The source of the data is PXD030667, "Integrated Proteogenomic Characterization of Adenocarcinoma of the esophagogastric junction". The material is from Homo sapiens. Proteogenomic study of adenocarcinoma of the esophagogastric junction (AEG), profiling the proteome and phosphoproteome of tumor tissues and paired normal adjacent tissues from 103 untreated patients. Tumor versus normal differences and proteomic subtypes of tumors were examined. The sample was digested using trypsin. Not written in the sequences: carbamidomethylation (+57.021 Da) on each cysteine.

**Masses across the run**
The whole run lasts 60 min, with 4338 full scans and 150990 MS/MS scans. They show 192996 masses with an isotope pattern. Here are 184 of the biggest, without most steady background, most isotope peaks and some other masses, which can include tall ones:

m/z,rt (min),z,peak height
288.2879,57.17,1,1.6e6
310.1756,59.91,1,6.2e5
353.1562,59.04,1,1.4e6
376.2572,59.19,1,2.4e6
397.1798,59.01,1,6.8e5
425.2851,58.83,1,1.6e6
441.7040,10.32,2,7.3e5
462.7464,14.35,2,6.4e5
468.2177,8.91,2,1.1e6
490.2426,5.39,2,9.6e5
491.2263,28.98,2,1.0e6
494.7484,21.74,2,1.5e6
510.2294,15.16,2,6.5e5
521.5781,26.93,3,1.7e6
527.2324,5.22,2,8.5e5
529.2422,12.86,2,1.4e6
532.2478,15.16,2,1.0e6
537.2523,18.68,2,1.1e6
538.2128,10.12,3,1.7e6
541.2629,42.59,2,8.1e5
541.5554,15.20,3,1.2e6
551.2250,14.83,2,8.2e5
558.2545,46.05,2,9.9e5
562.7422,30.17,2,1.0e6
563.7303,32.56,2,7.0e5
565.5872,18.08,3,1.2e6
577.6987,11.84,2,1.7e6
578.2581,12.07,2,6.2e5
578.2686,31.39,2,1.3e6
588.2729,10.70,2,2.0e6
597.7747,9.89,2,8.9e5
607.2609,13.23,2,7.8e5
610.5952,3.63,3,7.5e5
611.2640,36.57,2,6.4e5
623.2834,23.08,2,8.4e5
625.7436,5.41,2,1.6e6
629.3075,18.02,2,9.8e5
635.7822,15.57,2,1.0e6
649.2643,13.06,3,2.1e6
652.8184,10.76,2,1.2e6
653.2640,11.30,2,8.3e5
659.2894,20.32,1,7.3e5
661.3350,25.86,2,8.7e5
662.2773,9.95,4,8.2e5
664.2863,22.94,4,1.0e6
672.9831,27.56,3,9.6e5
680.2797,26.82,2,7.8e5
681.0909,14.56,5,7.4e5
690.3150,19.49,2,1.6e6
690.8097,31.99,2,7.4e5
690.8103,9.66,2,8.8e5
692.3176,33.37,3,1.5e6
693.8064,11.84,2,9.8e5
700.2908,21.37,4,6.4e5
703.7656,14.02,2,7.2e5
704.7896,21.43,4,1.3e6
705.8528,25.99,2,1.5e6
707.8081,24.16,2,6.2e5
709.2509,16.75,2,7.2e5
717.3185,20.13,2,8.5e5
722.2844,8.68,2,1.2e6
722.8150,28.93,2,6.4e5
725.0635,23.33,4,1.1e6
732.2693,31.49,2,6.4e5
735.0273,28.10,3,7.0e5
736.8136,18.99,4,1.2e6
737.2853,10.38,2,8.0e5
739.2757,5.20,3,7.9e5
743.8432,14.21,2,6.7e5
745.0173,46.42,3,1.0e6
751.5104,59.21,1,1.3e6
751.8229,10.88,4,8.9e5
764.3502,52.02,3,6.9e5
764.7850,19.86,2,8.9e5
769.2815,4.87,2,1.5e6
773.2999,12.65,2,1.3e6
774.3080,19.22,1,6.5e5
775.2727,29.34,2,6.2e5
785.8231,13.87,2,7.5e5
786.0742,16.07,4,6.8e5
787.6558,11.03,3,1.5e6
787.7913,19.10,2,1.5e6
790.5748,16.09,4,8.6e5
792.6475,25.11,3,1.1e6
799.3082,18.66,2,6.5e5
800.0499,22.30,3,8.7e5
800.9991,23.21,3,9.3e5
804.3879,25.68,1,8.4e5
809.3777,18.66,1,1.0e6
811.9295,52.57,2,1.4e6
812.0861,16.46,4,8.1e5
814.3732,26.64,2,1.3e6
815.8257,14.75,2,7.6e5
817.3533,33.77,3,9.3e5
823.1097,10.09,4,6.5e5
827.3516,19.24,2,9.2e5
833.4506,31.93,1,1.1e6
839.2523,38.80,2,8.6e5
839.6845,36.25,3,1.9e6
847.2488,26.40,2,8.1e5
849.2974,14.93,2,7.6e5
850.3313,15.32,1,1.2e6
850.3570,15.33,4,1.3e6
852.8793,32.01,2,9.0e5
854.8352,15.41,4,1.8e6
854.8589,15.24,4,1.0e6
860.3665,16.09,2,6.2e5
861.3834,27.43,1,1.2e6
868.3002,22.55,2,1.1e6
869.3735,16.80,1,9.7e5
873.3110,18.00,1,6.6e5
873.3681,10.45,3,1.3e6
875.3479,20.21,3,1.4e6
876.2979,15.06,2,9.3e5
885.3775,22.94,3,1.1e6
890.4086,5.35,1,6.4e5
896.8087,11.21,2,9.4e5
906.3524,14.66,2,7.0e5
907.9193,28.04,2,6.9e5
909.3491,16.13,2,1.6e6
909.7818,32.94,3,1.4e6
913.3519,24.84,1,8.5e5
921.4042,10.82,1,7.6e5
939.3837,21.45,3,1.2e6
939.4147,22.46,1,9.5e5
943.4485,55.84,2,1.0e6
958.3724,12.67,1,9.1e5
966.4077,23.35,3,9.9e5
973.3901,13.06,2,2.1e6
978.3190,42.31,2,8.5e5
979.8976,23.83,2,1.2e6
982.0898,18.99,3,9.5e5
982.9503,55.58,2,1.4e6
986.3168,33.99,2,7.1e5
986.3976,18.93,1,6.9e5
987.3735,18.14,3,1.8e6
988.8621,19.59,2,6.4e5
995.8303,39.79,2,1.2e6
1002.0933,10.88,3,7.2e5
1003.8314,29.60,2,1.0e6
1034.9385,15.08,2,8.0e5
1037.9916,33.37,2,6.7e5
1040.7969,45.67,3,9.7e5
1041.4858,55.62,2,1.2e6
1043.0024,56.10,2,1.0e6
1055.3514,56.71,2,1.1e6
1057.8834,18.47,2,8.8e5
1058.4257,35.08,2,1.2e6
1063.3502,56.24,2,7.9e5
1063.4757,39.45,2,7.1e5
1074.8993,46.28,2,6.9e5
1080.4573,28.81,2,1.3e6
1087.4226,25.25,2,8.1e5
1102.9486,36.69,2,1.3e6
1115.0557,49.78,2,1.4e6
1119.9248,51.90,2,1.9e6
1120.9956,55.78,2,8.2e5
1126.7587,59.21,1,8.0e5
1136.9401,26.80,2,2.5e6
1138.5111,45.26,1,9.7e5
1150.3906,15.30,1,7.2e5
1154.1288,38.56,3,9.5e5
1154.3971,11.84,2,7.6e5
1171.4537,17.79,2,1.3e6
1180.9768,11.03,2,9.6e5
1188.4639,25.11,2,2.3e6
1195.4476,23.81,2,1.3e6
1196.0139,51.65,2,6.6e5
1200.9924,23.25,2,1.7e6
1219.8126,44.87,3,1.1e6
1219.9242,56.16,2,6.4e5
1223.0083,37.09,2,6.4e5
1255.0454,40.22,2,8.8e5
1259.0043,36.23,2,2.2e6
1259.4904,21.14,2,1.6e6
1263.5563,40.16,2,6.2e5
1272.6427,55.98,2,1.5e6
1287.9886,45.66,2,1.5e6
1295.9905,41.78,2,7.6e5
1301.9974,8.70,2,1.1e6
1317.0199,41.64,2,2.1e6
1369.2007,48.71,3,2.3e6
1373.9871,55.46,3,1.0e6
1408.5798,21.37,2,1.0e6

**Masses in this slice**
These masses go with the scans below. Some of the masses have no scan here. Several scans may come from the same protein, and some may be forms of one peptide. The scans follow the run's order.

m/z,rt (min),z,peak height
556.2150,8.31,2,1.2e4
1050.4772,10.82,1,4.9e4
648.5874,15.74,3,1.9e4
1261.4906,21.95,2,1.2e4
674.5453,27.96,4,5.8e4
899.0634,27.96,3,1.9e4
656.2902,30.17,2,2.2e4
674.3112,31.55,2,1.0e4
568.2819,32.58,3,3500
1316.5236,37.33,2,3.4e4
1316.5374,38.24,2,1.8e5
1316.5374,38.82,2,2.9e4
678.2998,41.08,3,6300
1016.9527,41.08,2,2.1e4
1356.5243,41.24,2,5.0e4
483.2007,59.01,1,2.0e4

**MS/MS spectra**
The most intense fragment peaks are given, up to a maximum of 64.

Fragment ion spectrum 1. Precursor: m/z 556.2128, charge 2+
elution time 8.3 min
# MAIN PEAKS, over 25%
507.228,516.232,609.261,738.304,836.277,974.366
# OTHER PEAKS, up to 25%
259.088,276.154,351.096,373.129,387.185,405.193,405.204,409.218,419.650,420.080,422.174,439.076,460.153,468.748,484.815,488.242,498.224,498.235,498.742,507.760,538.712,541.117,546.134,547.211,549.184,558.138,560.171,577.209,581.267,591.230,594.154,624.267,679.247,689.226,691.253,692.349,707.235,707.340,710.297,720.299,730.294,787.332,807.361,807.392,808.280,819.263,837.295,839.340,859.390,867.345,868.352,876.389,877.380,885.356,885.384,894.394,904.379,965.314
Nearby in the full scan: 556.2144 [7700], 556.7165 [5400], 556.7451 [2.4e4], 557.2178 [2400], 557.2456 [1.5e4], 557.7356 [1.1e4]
Peaks accounted for:
- 276.154: y2
- 405.193: y3
- 692.349: y6
- 807.361: y7
- 974.366: y8
- 594.154: b5
- 707.235: b6
- 836.277: b7
- 965.314: b8
- 387.185: y3-H2O
- 876.389: y8-H3PO4
- 609.261: b6-H3PO4
- 689.226: b6-H2O
- 738.304: b7-H3PO4
- 867.345: b8-H3PO4
- 808.280: a7
- 507.228: prec-H3PO4 2+
- 547.211: prec-H2O 2+
Best candidate: HS(+79.97)DSSLEEK
Confidence: probable
From: Rho guanine nucleotide exchange factor 16 (ARHGEF16, Q5VV41)

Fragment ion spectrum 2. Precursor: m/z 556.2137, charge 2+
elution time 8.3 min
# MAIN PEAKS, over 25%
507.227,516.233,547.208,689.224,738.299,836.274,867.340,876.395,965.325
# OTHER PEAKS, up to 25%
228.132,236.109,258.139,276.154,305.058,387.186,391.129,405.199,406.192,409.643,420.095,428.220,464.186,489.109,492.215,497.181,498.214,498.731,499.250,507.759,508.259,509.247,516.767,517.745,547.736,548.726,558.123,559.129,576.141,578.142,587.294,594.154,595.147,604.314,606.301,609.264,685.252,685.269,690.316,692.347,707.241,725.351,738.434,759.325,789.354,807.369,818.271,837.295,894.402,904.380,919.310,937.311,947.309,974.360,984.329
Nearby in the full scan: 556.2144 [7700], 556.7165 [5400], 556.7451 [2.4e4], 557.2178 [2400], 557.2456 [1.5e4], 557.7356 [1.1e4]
The same precursor as scan 1 and at about the same time. Shared peaks include that scan's b6, b7, b8, y2, y3, y6, y7 and y8.
Peaks accounted for:
- 276.154: y2
- 405.199: y3
- 692.347: y6
- 807.369: y7
- 974.360: y8
- 420.095: b3
- 594.154: b5
- 707.241: b6
- 836.274: b7
- 965.325: b8
- 387.186: y3-H2O
- 587.294: y5-H2O
- 789.354: y7-H2O
- 876.395: y8-H3PO4
- 489.109: b4-H2O
- 576.141: b5-H2O
- 609.264: b6-H3PO4
- 689.224: b6-H2O
- 738.299: b7-H3PO4
- 818.271: b7-H2O
- 409.643: b7-H2O 2+
- 867.340: b8-H3PO4
- 947.309: b8-H2O
- 507.227: prec-H3PO4 2+
- 547.208: prec-H2O 2+
Best candidate: HS(+79.97)DSSLEEK
Confidence: confident
From: Rho guanine nucleotide exchange factor 16 (ARHGEF16, Q5VV41)

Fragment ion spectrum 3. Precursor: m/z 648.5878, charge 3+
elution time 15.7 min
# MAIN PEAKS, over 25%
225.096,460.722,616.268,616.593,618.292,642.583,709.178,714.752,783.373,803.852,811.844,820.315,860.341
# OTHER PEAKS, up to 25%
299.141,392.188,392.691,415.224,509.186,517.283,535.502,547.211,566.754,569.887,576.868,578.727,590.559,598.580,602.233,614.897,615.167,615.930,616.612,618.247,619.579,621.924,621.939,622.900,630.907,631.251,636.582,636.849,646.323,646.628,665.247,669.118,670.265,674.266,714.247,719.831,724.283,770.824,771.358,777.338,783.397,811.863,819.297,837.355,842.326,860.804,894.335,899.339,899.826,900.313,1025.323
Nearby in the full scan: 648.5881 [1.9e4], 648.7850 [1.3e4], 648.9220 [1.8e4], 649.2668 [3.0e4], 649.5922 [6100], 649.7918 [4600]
Peaks accounted for:
- 517.283: y4
- 646.323: y5
- 783.373: y6
- 392.188: y6 2+
- 460.722: y7 2+
- 618.292: y10 2+
- 860.341: y14 2+
- 619.579: y15 3+
- 225.096: b2
- 709.178: b6
- 714.247: b12 2+
- 899.339: b15 2+
- 724.283: b7-H3PO4
- 665.247: b12-H3PO4 2+
- 615.930: prec-H3PO4 3+
- 642.583: prec-H2O 3+
Best candidate: SHS(+79.97)DSDLSDHHEPICK
Confidence: likely
Alternative assignments: SHSDS(+79.97)DLSDHHEPICK, unlikely
From: Protein phosphatase Slingshot homolog 2 (SSH2, Q76I76)

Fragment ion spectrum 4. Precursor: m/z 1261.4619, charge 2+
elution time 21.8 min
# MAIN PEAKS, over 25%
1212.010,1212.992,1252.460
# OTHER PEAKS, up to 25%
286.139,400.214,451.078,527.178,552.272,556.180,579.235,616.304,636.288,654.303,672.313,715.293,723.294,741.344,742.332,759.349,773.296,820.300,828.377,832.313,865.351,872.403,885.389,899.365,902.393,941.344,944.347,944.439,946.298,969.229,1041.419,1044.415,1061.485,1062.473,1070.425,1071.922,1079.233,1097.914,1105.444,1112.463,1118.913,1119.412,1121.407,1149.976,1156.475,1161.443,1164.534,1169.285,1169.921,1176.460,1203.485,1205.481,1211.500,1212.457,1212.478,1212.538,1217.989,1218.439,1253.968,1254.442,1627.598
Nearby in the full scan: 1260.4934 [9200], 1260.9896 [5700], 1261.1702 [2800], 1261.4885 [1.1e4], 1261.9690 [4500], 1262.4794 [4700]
Peaks accounted for:
- 946.298: y7
- 1118.913: y20 2+
- 286.139: b3
- 672.313: b7
- 759.349: b8
- 654.303: b7-H2O
- 741.344: b8-H2O
- 828.377: b9-H2O
- 1156.475: b12-H2O
- 1212.478: prec-H3PO4 2+
- 1252.460: prec-H2O 2+
- 1119.412: y20 2+ 13C
Best candidate: SPTPSTTSSPCASEADS(+79.97)GEEECR
Confidence: possible
From: Protein phosphatase Slingshot homolog 2 (SSH2, Q76I76), if the peptide is right

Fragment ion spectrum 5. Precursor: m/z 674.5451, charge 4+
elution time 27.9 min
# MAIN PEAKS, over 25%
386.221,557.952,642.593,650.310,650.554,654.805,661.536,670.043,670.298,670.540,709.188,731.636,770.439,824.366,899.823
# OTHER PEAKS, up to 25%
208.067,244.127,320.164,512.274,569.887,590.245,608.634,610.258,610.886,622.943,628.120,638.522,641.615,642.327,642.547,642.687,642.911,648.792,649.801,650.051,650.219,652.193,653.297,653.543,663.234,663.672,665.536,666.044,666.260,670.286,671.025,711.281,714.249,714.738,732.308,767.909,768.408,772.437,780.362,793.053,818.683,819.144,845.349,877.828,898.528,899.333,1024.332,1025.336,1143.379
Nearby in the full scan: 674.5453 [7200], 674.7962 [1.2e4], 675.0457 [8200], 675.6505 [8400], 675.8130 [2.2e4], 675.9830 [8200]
Peaks accounted for:
- 770.439: y7
- 898.528: y8
- 767.909: y13 2+
- 512.274: y13 3+
- 557.952: y14 3+
- 709.188: b6
- 1024.332: b9
- 714.249: b12 2+
- 899.333: b15 2+
- 642.593: b16 3+
- 731.636: b19 3+
- 244.127: y2-NH3
- 1143.379: b10-H2O
- 650.051: prec-H3PO4 4+
- 670.043: prec-H2O 4+
- 670.298: prec-NH3 4+
- 768.408: y13 2+ 13C
Best candidate: S(+79.97)HSDSDLSDHHEPICKPGLELNK
Confidence: possible
Alternative assignments: SHS(+79.97)DSDLSDHHEPICKPGLELNK, unlikely; SHSDS(+79.97)DLSDHHEPICKPGLELNK, unlikely
From: Protein phosphatase Slingshot homolog 2 (SSH2, Q76I76)

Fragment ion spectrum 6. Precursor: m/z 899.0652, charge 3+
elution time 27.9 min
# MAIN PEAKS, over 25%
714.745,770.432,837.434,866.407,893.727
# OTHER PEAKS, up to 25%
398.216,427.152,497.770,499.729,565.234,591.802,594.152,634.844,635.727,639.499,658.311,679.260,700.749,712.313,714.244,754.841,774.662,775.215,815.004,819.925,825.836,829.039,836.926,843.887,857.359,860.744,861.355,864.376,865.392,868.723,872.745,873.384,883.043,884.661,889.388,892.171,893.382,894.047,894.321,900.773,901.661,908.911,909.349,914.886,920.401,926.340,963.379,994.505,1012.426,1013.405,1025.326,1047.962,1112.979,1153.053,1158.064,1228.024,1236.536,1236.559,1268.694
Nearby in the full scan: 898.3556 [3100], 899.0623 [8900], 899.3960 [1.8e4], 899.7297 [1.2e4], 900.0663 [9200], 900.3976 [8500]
Peaks accounted for:
- 770.432: y7
- 1268.694: y11
- 634.844: y11 2+
- 594.152: b5
- 714.244: b12 2+
- 963.379: b16 2+
- 926.340: b9-H3PO4
- 1047.962: b19-H3PO4 2+
- 866.407: prec-H3PO4 3+
- 893.382: prec-NH3 3+
- 427.152: int. HSDS
Best candidate: S(+79.97)HSDSDLSDHHEPICKPGLELNK
Confidence: unlikely
Alternative assignments: SHSDS(+79.97)DLSDHHEPICKPGLELNK, unlikely; SHS(+79.97)DSDLSDHHEPICKPGLELNK, unlikely
From: Protein phosphatase Slingshot homolog 2 (SSH2, Q76I76), if the peptide is right

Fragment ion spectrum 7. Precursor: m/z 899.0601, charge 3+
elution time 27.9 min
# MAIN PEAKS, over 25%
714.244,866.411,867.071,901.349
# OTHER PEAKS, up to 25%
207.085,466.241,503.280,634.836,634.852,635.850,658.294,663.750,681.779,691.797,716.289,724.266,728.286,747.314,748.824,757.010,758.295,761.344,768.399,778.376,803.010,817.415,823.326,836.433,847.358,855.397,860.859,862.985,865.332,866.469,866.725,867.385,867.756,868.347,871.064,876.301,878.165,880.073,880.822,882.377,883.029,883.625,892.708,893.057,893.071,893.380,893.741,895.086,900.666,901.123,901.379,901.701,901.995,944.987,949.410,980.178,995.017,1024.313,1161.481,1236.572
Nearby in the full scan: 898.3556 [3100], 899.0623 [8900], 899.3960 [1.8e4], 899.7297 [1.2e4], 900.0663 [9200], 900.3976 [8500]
Peaks accounted for:
- 503.280: y4
- 634.852: y11 2+
- 836.433: y14 2+
- 1024.313: b9
- 714.244: b12 2+
- 1161.481: b20 2+
- 207.085: b2-H3PO4
- 893.057: prec-H2O 3+
- 893.380: prec-NH3 3+
Best candidate: S(+79.97)HSDSDLSDHHEPICKPGLELNK
Confidence: possible
From: Protein phosphatase Slingshot homolog 2 (SSH2, Q76I76), if the peptide is right

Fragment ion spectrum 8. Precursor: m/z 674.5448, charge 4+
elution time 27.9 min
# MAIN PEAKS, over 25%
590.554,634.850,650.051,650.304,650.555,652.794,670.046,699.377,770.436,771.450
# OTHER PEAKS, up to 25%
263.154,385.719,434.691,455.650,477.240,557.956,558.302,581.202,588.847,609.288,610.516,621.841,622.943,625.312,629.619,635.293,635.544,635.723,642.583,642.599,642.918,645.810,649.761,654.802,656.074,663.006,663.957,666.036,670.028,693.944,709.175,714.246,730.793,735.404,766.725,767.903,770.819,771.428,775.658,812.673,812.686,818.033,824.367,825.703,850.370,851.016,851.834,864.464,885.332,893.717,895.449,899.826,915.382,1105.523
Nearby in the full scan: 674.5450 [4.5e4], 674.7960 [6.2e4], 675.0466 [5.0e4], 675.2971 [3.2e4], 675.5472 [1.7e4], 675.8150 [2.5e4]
Peaks accounted for:
- 770.436: y7
- 385.719: y7 2+
- 634.850: y11 2+
- 699.377: y12 2+
- 767.903: y13 2+
- 557.956: y14 3+
- 625.312: y16 3+
- 663.006: y17 3+
- 709.175: b6
- 581.202: b10 2+
- 714.246: b12 2+
- 642.583: b16 3+
- 693.944: b18 3+
- 850.370: b22 3+
- 650.051: prec-H3PO4 4+
- 670.046: prec-H2O 4+
- 477.240: int. HEPI
- 642.918: b16 3+ 13C
- 650.304: prec-H3PO4 4+ 13C
- 650.555: prec-H3PO4 4+ 13C2
Best candidate: S(+79.97)HSDSDLSDHHEPICKPGLELNK
Confidence: likely
Alternative assignments: SHS(+79.97)DSDLSDHHEPICKPGLELNK, unlikely
From: Protein phosphatase Slingshot homolog 2 (SSH2, Q76I76)

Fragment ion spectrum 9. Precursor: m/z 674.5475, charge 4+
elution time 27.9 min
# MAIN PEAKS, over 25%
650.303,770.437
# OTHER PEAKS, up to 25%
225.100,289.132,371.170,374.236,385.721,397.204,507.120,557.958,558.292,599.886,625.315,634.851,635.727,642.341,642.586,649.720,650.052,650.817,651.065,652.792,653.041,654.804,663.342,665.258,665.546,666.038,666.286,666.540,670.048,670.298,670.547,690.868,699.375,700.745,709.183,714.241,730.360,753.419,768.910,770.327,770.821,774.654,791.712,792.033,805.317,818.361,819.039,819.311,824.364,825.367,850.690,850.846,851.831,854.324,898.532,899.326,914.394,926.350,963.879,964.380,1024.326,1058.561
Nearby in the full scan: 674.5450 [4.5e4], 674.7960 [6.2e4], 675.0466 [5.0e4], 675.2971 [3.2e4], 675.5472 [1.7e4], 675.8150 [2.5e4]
Peaks accounted for:
- 374.236: y3
- 770.437: y7
- 385.721: y7 2+
- 898.532: y8
- 1058.561: y9
- 634.851: y11 2+
- 699.375: y12 2+
- 557.958: y14 3+
- 625.315: y16 3+
- 730.360: y19 3+
- 824.364: y21 3+
- 652.792: y22 4+
- 225.100: b2
- 507.120: b4
- 709.183: b6
- 1024.326: b9
- 649.720: b11 2+
- 714.241: b12 2+
- 819.311: b14 2+
- 899.326: b15 2+
- 599.886: b15 3+
- 642.586: b16 3+
- 774.654: b20 3+
- 753.419: y7-NH3
- 690.868: y12-NH3 2+
- 926.350: b9-H3PO4
- 665.258: b12-H3PO4 2+
- 770.327: b14-H3PO4 2+
- 914.394: b16-H3PO4 2+
- 650.052: prec-H3PO4 4+
- 670.048: prec-H2O 4+
- 670.298: prec-NH3 4+
- 289.132: int. CK
- 371.170: int. PIC
- 397.204: int. PGLE
- 558.292: y14 3+ 13C
- 650.303: prec-H3PO4 4+ 13C
- 653.041: y22 4+ 13C
- 670.547: prec-NH3 4+ 13C
Best candidate: SHS(+79.97)DSDLSDHHEPICKPGLELNK
Confidence: possible
Alternative assignments: S(+79.97)HSDSDLSDHHEPICKPGLELNK, unlikely; SHSDS(+79.97)DLSDHHEPICKPGLELNK, unlikely
From: Protein phosphatase Slingshot homolog 2 (SSH2, Q76I76)

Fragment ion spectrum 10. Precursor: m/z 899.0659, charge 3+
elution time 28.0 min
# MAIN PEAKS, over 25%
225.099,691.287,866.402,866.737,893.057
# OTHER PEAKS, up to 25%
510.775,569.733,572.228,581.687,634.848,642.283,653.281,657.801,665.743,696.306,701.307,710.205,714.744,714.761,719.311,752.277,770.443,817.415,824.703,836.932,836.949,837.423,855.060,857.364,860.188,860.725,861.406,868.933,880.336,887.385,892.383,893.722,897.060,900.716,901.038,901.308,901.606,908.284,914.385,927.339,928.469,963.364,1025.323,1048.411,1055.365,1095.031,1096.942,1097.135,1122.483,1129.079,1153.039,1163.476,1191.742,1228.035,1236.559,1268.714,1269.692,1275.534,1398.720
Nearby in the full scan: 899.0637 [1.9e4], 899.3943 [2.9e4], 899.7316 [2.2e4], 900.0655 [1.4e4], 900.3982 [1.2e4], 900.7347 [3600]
Peaks accounted for:
- 770.443: y7
- 1268.714: y11
- 634.848: y11 2+
- 1095.031: y19 2+
- 225.099: b2
- 963.364: b16 2+
- 1096.942: b19 2+
- 928.469: y16-H2O 2+
- 914.385: b16-H3PO4 2+
- 866.402: prec-H3PO4 3+
- 893.057: prec-H2O 3+
- 866.737: prec-H3PO4 3+ 13C
Best candidate: SHS(+79.97)DSDLSDHHEPICKPGLELNK
Confidence: unlikely
Alternative assignments: S(+79.97)HSDSDLSDHHEPICKPGLELNK, unlikely; SHSDSDLS(+79.97)DHHEPICKPGLELNK, unlikely
From: Protein phosphatase Slingshot homolog 2 (SSH2, Q76I76), if the peptide is right

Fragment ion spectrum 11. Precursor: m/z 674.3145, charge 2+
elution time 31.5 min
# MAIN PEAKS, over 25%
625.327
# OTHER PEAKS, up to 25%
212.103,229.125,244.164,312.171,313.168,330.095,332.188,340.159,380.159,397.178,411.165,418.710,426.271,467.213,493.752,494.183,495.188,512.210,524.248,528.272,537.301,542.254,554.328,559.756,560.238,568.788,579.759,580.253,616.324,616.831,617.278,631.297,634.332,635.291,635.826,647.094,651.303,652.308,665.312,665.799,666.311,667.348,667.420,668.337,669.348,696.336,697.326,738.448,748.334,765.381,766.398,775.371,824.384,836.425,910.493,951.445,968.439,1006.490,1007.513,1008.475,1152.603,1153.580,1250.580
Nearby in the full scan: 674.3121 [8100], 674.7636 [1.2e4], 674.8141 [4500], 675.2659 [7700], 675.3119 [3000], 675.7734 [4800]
Peaks accounted for:
- 244.164: y2
- 411.165: y3
- 524.248: y4
- 652.308: y5
- 765.381: y6
- 836.425: y7
- 418.710: y7 2+
- 951.445: y8
- 1008.475: y9
- 1250.580: y12
- 212.103: b3
- 340.159: b4
- 397.178: b5
- 512.210: b6
- 696.336: b8
- 824.384: b9
- 426.271: y4-H3PO4
- 554.328: y5-H3PO4
- 635.291: y5-NH3
- 667.420: y6-H3PO4
- 738.448: y7-H3PO4
- 910.493: y9-H3PO4
- 559.756: y10-H2O 2+
- 1152.603: y12-H3PO4
- 617.278: y12-NH3 2+
- 380.159: b5-NH3
- 495.188: b6-NH3
- 1006.490: b11-H3PO4
- 668.337: a8
- 625.327: prec-H3PO4 2+
- 665.312: prec-H2O 2+
- 665.799: prec-NH3 2+
Best candidate: PGGQGDAIQLS(+79.97)PK
Confidence: confident
From: Rho guanine nucleotide exchange factor 16 (ARHGEF16, Q5VV41)

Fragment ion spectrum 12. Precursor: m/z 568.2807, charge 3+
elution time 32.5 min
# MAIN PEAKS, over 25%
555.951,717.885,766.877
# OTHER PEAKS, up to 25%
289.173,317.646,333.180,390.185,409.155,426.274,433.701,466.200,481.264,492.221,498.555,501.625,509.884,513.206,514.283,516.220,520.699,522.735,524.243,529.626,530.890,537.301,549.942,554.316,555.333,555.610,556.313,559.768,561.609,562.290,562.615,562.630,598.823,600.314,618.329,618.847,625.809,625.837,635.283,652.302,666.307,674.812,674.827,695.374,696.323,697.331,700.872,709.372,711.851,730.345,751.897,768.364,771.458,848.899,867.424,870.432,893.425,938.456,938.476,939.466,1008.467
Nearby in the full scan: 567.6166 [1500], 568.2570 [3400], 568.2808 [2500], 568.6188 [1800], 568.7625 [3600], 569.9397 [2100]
Against scan 11, the neutral mass is about 355.21 Da heavier. Shared peaks include that scan's y4, y5 and y9. Moved by the same mass: scan 11's b4 to 695.374 (b8 here), b6 to 867.424 (b10 here).
Peaks accounted for:
- 524.243: y4
- 652.302: y5
- 1008.467: y9
- 766.877: y15 2+
- 695.374: b8
- 867.424: b10
- 938.456: b11
- 730.345: b15 2+
- 317.646: y5-H2O 2+
- 717.885: y15-H3PO4 2+
Best candidate: GLGKPGGQGDAIQLS(+79.97)PK
Confidence: probable
From: Rho guanine nucleotide exchange factor 16 (ARHGEF16, Q5VV41)

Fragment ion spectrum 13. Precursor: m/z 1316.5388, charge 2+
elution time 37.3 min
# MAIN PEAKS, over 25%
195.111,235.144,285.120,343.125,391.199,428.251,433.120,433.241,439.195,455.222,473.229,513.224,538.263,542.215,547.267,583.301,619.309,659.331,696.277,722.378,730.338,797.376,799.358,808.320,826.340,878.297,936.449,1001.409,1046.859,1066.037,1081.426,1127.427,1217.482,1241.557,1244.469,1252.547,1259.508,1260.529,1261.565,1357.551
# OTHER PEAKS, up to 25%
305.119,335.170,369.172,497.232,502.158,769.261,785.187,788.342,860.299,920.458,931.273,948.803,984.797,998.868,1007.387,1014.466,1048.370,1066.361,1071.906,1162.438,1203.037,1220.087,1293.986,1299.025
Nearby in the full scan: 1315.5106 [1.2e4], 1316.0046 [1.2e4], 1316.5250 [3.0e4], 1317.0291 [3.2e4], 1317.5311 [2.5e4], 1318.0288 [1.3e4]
Peaks accounted for:
- 433.241: y4
- 659.331: y6
- 826.340: y7
- 1244.469: y11
- 1357.551: y12
- 473.229: b5
- 730.338: b7
- 1162.438: b11
- 808.320: y7-H2O
- 1007.387: y18-H2O 2+
- 1071.906: y19-NH3 2+
- 369.172: b4-NH3
- 455.222: b5-H2O
- 799.358: b8-H2O
- 433.120: int. SDDD
Best candidate: GLNTSQESDDDILDESSS(+79.97)PEGTQK
Confidence: likely
Alternative assignments: GLNTSQESDDDILDES(+79.97)SSPEGTQK, unlikely; GLNTSQESDDDILDESS(+79.97)SPEGTQK, unlikely
From: Rho guanine nucleotide exchange factor 16 (ARHGEF16, Q5VV41)

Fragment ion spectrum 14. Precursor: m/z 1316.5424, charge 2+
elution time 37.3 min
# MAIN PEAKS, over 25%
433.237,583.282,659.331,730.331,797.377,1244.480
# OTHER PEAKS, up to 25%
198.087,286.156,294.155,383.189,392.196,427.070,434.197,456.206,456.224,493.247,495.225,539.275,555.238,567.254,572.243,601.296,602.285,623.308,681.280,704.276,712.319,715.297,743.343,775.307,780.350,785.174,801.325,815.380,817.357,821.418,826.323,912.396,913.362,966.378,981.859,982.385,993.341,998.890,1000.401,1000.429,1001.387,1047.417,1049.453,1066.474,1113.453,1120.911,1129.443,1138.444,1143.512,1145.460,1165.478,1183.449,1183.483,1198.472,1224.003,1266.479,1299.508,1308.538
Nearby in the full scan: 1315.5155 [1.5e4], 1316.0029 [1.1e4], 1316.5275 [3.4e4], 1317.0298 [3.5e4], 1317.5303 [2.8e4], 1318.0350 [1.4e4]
Peaks accounted for:
- 433.237: y4
- 659.331: y6
- 826.323: y7
- 913.362: y8
- 1000.401: y9
- 1129.443: y10
- 1244.480: y11
- 601.296: b6
- 730.331: b7
- 817.357: b8
- 1047.417: b10
- 815.380: y8-H3PO4
- 982.385: y9-H2O
- 1165.478: y21-H2O 2+
- 456.206: b5-NH3
- 583.282: b6-H2O
- 712.319: b7-H2O
Best candidate: GLNTSQESDDDILDESSS(+79.97)PEGTQK
Confidence: probable
From: Rho guanine nucleotide exchange factor 16 (ARHGEF16, Q5VV41)

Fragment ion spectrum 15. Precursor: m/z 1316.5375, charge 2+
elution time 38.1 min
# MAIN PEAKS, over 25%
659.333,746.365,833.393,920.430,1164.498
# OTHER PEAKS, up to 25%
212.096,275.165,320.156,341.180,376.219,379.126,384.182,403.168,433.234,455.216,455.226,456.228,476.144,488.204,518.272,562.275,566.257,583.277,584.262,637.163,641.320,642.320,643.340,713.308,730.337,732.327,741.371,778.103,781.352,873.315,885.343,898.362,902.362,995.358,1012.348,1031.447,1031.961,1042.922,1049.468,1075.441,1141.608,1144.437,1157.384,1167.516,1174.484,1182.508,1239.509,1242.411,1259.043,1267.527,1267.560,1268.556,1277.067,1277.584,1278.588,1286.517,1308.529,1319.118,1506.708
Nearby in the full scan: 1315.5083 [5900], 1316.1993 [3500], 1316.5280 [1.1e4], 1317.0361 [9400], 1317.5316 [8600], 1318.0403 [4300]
The same precursor as scan 14. A modification may sit on another residue here, which would move the fragments between the two sites. Recurring here: scan 14's b7, y4 and y6.
Peaks accounted for:
- 376.219: y3
- 433.234: y4
- 562.275: y5
- 659.333: y6
- 746.365: y7
- 833.393: y8
- 920.430: y9
- 1049.468: y10
- 1164.498: y11
- 1277.584: y12
- 1174.484: y21 2+
- 730.337: b7
- 1012.348: b9
- 1242.411: b11
- 641.320: y6-H2O
- 642.320: y6-NH3
- 1031.447: y10-H2O
- 1182.508: y22-H3PO4 2+
- 455.226: b5-H2O
- 583.277: b6-H2O
- 584.262: b6-NH3
- 713.308: b7-NH3
- 1144.437: b11-H3PO4
- 1267.560: prec-H3PO4 2+
- 1278.588: y12 13C
Best candidate: GLNTSQES(+79.97)DDDILDESSSPEGTQK
Confidence: probable
Alternative assignments: GLNTS(+79.97)QESDDDILDESSSPEGTQK, unlikely
From: Rho guanine nucleotide exchange factor 16 (ARHGEF16, Q5VV41)

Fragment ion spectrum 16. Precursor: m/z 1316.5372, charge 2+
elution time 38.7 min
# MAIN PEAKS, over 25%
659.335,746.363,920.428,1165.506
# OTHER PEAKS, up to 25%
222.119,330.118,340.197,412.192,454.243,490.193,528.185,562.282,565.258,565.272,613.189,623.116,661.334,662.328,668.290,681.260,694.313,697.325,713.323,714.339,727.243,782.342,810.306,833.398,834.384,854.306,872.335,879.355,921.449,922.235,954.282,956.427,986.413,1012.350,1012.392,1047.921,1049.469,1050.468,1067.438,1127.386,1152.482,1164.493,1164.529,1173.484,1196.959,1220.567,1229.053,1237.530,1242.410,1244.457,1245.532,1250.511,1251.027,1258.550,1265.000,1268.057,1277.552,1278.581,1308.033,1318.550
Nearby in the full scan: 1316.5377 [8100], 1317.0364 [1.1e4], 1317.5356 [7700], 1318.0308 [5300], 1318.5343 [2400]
The same precursor as scan 15. A modification may sit on another residue here, which would move the fragments between the two sites. Shared peaks include that scan's b11, y5, y6, y7, y8, y9, y10 and y11.
Peaks accounted for:
- 562.282: y5
- 659.335: y6
- 746.363: y7
- 833.398: y8
- 920.428: y9
- 1049.469: y10
- 1164.493: y11
- 681.260: b6
- 810.306: b7
- 1012.350: b9
- 1127.386: b10
- 1242.410: b11
- 1308.033: prec-NH3 2+
- 1165.506: y11 13C
Best candidate: GLNTS(+79.97)QESDDDILDESSSPEGTQK
Confidence: possible
Alternative assignments: GLNT(+79.97)SQESDDDILDESSSPEGTQK, possible
From: Rho guanine nucleotide exchange factor 16 (ARHGEF16, Q5VV41)

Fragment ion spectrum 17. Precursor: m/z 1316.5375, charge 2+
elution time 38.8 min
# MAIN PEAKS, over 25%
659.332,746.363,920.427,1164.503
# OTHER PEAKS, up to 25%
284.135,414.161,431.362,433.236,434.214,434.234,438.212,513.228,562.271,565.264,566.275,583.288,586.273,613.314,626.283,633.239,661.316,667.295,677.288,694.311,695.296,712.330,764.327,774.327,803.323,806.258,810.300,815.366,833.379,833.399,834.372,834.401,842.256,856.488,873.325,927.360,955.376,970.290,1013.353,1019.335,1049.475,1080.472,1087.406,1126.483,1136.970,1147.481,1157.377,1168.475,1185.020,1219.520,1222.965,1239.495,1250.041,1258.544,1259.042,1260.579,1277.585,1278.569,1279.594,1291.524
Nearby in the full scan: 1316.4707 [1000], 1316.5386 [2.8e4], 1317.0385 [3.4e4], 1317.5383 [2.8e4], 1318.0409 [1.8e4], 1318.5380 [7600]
The same precursor as scan 15. A modification may sit on another residue here, which would move the fragments between the two sites. Shared peaks include scan 15's y4, y6, y7, y8, y9, y10, y11 and y12.
Peaks accounted for:
- 433.236: y4
- 659.332: y6
- 746.363: y7
- 833.399: y8
- 920.427: y9
- 1049.475: y10
- 1164.503: y11
- 1277.585: y12
- 810.300: b7
- 1147.481: y11-NH3
- 1222.965: y22-NH3 2+
- 583.288: b6-H3PO4
- 712.330: b7-H3PO4
- 513.228: int. PEGTQ
Best candidate: GLNTS(+79.97)QESDDDILDESSSPEGTQK
Confidence: possible
Alternative assignments: GLNT(+79.97)SQESDDDILDESSSPEGTQK, unlikely
From: Rho guanine nucleotide exchange factor 16 (ARHGEF16, Q5VV41)

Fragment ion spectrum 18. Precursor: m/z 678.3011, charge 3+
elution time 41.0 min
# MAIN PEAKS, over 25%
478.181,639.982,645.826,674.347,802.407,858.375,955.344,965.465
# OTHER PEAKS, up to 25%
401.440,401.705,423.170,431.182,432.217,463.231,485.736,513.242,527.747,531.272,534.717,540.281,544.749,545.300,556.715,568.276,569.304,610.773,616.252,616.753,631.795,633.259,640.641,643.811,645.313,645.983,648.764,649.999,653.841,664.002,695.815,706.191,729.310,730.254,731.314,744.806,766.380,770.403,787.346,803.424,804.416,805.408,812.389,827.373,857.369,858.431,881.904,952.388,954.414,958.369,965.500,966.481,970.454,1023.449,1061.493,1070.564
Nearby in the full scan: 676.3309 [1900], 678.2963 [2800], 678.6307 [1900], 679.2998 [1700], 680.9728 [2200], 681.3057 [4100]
Peaks accounted for:
- 432.217: y3
- 545.300: y4
- 674.347: y5
- 802.407: y6
- 401.705: y6 2+
- 965.465: y7
- 730.254: b6
- 955.344: b8
- 478.181: b8 2+
- 534.717: b9 2+
- 616.252: b10 2+
- 744.806: b12 2+
- 531.272: y8-NH3 2+
- 643.811: y10-NH3 2+
- 729.310: b7-H3PO4
- 857.369: b8-H3PO4
- 970.454: b9-H3PO4
- 485.736: b9-H3PO4 2+
- 695.815: b12-H3PO4 2+
Best candidate: GS(+79.97)FKDDPQLYQEIQER
Confidence: confident
From: Rho guanine nucleotide exchange factor 16 (ARHGEF16, Q5VV41)

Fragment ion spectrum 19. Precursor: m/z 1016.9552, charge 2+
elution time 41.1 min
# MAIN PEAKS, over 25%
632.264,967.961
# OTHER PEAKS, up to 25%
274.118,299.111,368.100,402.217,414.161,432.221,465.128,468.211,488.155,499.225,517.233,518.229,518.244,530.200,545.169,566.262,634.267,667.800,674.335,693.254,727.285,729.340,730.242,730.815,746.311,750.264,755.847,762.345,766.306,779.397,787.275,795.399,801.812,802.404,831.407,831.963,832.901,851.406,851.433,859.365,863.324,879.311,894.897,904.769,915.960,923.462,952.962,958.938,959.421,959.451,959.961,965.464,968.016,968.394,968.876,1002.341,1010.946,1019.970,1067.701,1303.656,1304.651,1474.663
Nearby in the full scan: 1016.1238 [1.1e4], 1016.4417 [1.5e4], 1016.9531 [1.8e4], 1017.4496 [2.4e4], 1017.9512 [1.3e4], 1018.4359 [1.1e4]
The same neutral mass as scan 18, at another charge and at about the same time. The peaks in common include that scan's b6, y3, y6 and y7.
Peaks accounted for:
- 432.221: y3
- 802.404: y6
- 965.464: y7
- 1303.656: y10
- 831.407: y13 2+
- 730.242: b6
- 274.118: b3-H3PO4
- 402.217: b4-H3PO4
- 517.233: b5-H3PO4
- 632.264: b6-H3PO4
- 967.961: prec-H3PO4 2+
- 1304.651: y10 13C
Best candidate: GS(+79.97)FKDDPQLYQEIQER
Confidence: confident
From: Rho guanine nucleotide exchange factor 16 (ARHGEF16, Q5VV41)

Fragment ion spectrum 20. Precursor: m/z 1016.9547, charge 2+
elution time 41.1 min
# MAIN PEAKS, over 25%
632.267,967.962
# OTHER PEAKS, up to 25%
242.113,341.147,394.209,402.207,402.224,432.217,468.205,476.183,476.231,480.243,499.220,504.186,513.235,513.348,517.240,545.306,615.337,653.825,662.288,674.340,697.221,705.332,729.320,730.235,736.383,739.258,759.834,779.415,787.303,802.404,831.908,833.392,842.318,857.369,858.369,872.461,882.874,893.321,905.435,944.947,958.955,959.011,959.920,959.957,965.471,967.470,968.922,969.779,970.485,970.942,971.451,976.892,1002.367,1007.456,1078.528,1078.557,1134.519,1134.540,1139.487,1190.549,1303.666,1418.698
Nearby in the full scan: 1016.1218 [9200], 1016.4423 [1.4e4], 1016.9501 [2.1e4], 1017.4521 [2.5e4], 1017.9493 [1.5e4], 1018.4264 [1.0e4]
The same precursor as scan 19 and at about the same time. Recurring here: scan 19's b6, y3, y6, y7 and y10.
Peaks accounted for:
- 432.217: y3
- 545.306: y4
- 674.340: y5
- 802.404: y6
- 965.471: y7
- 1078.557: y8
- 1303.666: y10
- 1418.698: y11
- 730.235: b6
- 402.207: b4-H3PO4
- 517.240: b5-H3PO4
- 632.267: b6-H3PO4
- 729.320: b7-H3PO4
- 857.369: b8-H3PO4
- 967.962: prec-H3PO4 2+
- 341.147: int. DPQ
- 858.369: b8-H3PO4 13C
Best candidate: GS(+79.97)FKDDPQLYQEIQER
Confidence: confident
From: Rho guanine nucleotide exchange factor 16 (ARHGEF16, Q5VV41)

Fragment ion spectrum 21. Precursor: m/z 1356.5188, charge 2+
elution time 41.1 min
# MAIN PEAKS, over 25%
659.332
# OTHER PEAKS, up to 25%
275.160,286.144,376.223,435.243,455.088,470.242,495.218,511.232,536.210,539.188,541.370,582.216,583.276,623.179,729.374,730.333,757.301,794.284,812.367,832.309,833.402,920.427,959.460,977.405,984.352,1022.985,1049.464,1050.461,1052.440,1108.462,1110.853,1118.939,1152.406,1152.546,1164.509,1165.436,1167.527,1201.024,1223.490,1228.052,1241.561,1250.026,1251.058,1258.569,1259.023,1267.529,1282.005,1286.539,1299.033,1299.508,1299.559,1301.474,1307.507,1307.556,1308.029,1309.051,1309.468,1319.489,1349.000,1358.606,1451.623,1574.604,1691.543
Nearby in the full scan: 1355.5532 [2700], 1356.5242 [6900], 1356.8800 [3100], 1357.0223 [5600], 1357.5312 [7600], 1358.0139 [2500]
Against scan 15, this peptide measures about 79.96 Da heavier. Shared peaks include that scan's y3, y6, y8, y9, y10 and y11.
Peaks accounted for:
- 376.223: y3
- 659.332: y6
- 833.402: y8
- 920.427: y9
- 1049.464: y10
- 1164.509: y11
- 1319.489: y23-NH3 2+
- 583.276: b6-H3PO4
- 1307.556: prec-H3PO4 2+
- 1050.461: y10 13C
Best candidate: GLNTS(+79.97)QES(+79.97)DDDILDESSSPEGTQK
Confidence: possible
Alternative assignments: GLNT(+79.97)SQES(+79.97)DDDILDESSSPEGTQK, unlikely
From: Rho guanine nucleotide exchange factor 16 (ARHGEF16, Q5VV41)

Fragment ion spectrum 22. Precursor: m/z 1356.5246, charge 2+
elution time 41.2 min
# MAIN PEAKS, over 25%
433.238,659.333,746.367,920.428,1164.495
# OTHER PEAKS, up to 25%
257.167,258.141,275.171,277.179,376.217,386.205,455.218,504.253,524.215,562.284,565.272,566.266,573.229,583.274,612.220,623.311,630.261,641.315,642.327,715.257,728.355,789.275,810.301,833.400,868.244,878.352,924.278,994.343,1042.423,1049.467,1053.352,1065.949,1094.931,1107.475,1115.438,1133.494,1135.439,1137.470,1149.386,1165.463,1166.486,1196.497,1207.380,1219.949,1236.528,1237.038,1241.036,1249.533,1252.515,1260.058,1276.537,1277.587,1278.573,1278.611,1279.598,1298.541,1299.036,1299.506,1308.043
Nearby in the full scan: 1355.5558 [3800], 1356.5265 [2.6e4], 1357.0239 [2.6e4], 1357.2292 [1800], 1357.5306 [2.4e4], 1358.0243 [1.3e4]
Against scan 14, this peptide measures about 79.96 Da heavier. The peaks in common include scan 14's y4 and y6. Shifted by that mass: that scan's b7 to 810.301.
Peaks accounted for:
- 275.171: y2
- 376.217: y3
- 433.238: y4
- 562.284: y5
- 659.333: y6
- 746.367: y7
- 833.400: y8
- 920.428: y9
- 1049.467: y10
- 1164.495: y11
- 1277.587: y12
- 386.205: b4
- 810.301: b7
- 258.141: y2-NH3
- 641.315: y6-H2O
- 728.355: y7-H2O
- 1165.463: y21-H3PO4 2+
- 455.218: b5-H3PO4
- 583.274: b6-H3PO4
- 994.343: b9-H3PO4
Best candidate: GLNTS(+79.97)QES(+79.97)DDDILDESSSPEGTQK
Confidence: probable
From: Rho guanine nucleotide exchange factor 16 (ARHGEF16, Q5VV41)

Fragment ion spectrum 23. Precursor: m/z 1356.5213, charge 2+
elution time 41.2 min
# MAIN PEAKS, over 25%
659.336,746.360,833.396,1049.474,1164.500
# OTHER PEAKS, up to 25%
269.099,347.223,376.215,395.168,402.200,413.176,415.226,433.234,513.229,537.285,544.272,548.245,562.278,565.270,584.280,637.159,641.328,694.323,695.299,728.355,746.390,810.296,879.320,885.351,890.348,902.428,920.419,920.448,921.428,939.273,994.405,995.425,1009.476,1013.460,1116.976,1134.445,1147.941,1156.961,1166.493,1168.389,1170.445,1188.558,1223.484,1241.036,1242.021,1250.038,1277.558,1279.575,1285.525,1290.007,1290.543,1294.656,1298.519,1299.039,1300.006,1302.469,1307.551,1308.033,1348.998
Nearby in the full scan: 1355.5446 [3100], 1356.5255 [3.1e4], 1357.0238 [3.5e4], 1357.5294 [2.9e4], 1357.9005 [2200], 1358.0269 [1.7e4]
The same precursor as scan 22 and at about the same time. Shared peaks include scan 22's y4, y5, y6, y7, y8, y9, y10 and y11.
Peaks accounted for:
- 376.215: y3
- 433.234: y4
- 562.278: y5
- 659.336: y6
- 746.360: y7
- 833.396: y8
- 920.419: y9
- 1049.474: y10
- 1164.500: y11
- 1277.558: y12
- 810.296: b7
- 415.226: y4-H2O
- 544.272: y5-H2O
- 641.328: y6-H2O
- 728.355: y7-H2O
- 902.428: y9-H2O
- 879.320: b8-H3PO4
- 1307.551: prec-H3PO4 2+
- 513.229: int. PEGTQ
Best candidate: GLNTS(+79.97)QES(+79.97)DDDILDESSSPEGTQK
Confidence: possible
Alternative assignments: GLNT(+79.97)SQES(+79.97)DDDILDESSSPEGTQK, unlikely
From: Rho guanine nucleotide exchange factor 16 (ARHGEF16, Q5VV41)

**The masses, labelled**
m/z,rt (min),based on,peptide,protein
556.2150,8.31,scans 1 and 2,HS(+79.97)DSSLEEK,ARHGEF16
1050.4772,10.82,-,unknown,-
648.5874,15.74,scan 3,SHS(+79.97)DSDLSDHHEPICK (site uncertain),SSH2
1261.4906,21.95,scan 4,SPTPSTTSSPCASEADS(+79.97)GEEECR (uncertain),"SSH2, if the peptide is right"
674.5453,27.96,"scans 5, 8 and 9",S(+79.97)HSDSDLSDHHEPICKPGLELNK (site uncertain),SSH2
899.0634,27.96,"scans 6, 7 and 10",S(+79.97)HSDSDLSDHHEPICKPGLELNK (uncertain),"SSH2, if the peptide is right"
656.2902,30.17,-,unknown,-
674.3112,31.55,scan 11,PGGQGDAIQLS(+79.97)PK,ARHGEF16
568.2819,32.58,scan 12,GLGKPGGQGDAIQLS(+79.97)PK,ARHGEF16
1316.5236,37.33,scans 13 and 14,GLNTSQESDDDILDESSS(+79.97)PEGTQK,ARHGEF16
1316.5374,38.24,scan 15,GLNTSQES(+79.97)DDDILDESSSPEGTQK (site uncertain),ARHGEF16
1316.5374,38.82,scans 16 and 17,GLNTS(+79.97)QESDDDILDESSSPEGTQK (site uncertain),ARHGEF16
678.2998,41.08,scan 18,GS(+79.97)FKDDPQLYQEIQER,ARHGEF16
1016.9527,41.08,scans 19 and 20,GS(+79.97)FKDDPQLYQEIQER,ARHGEF16
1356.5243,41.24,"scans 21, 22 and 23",GLNTS(+79.97)QES(+79.97)DDDILDESSSPEGTQK,ARHGEF16
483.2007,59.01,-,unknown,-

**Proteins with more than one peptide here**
- Scans 1, 2, 11, 12, 13, 14, 15, 16, 17, 18, 19, 20, 21, 22 and 23: 5 peptides of Rho guanine nucleotide exchange factor 16 (ARHGEF16, Q5VV41). These scans cover residues 5-13, 160-176 and 207-246 of its 709 residues.
- Scans 3, 5, 8 and 9: 2 peptides of Protein phosphatase Slingshot homolog 2 (SSH2, Q76I76). These scans cover residues 459-481 of its 1423 residues. Scans 4, 6, 7 and 10 may belong here too.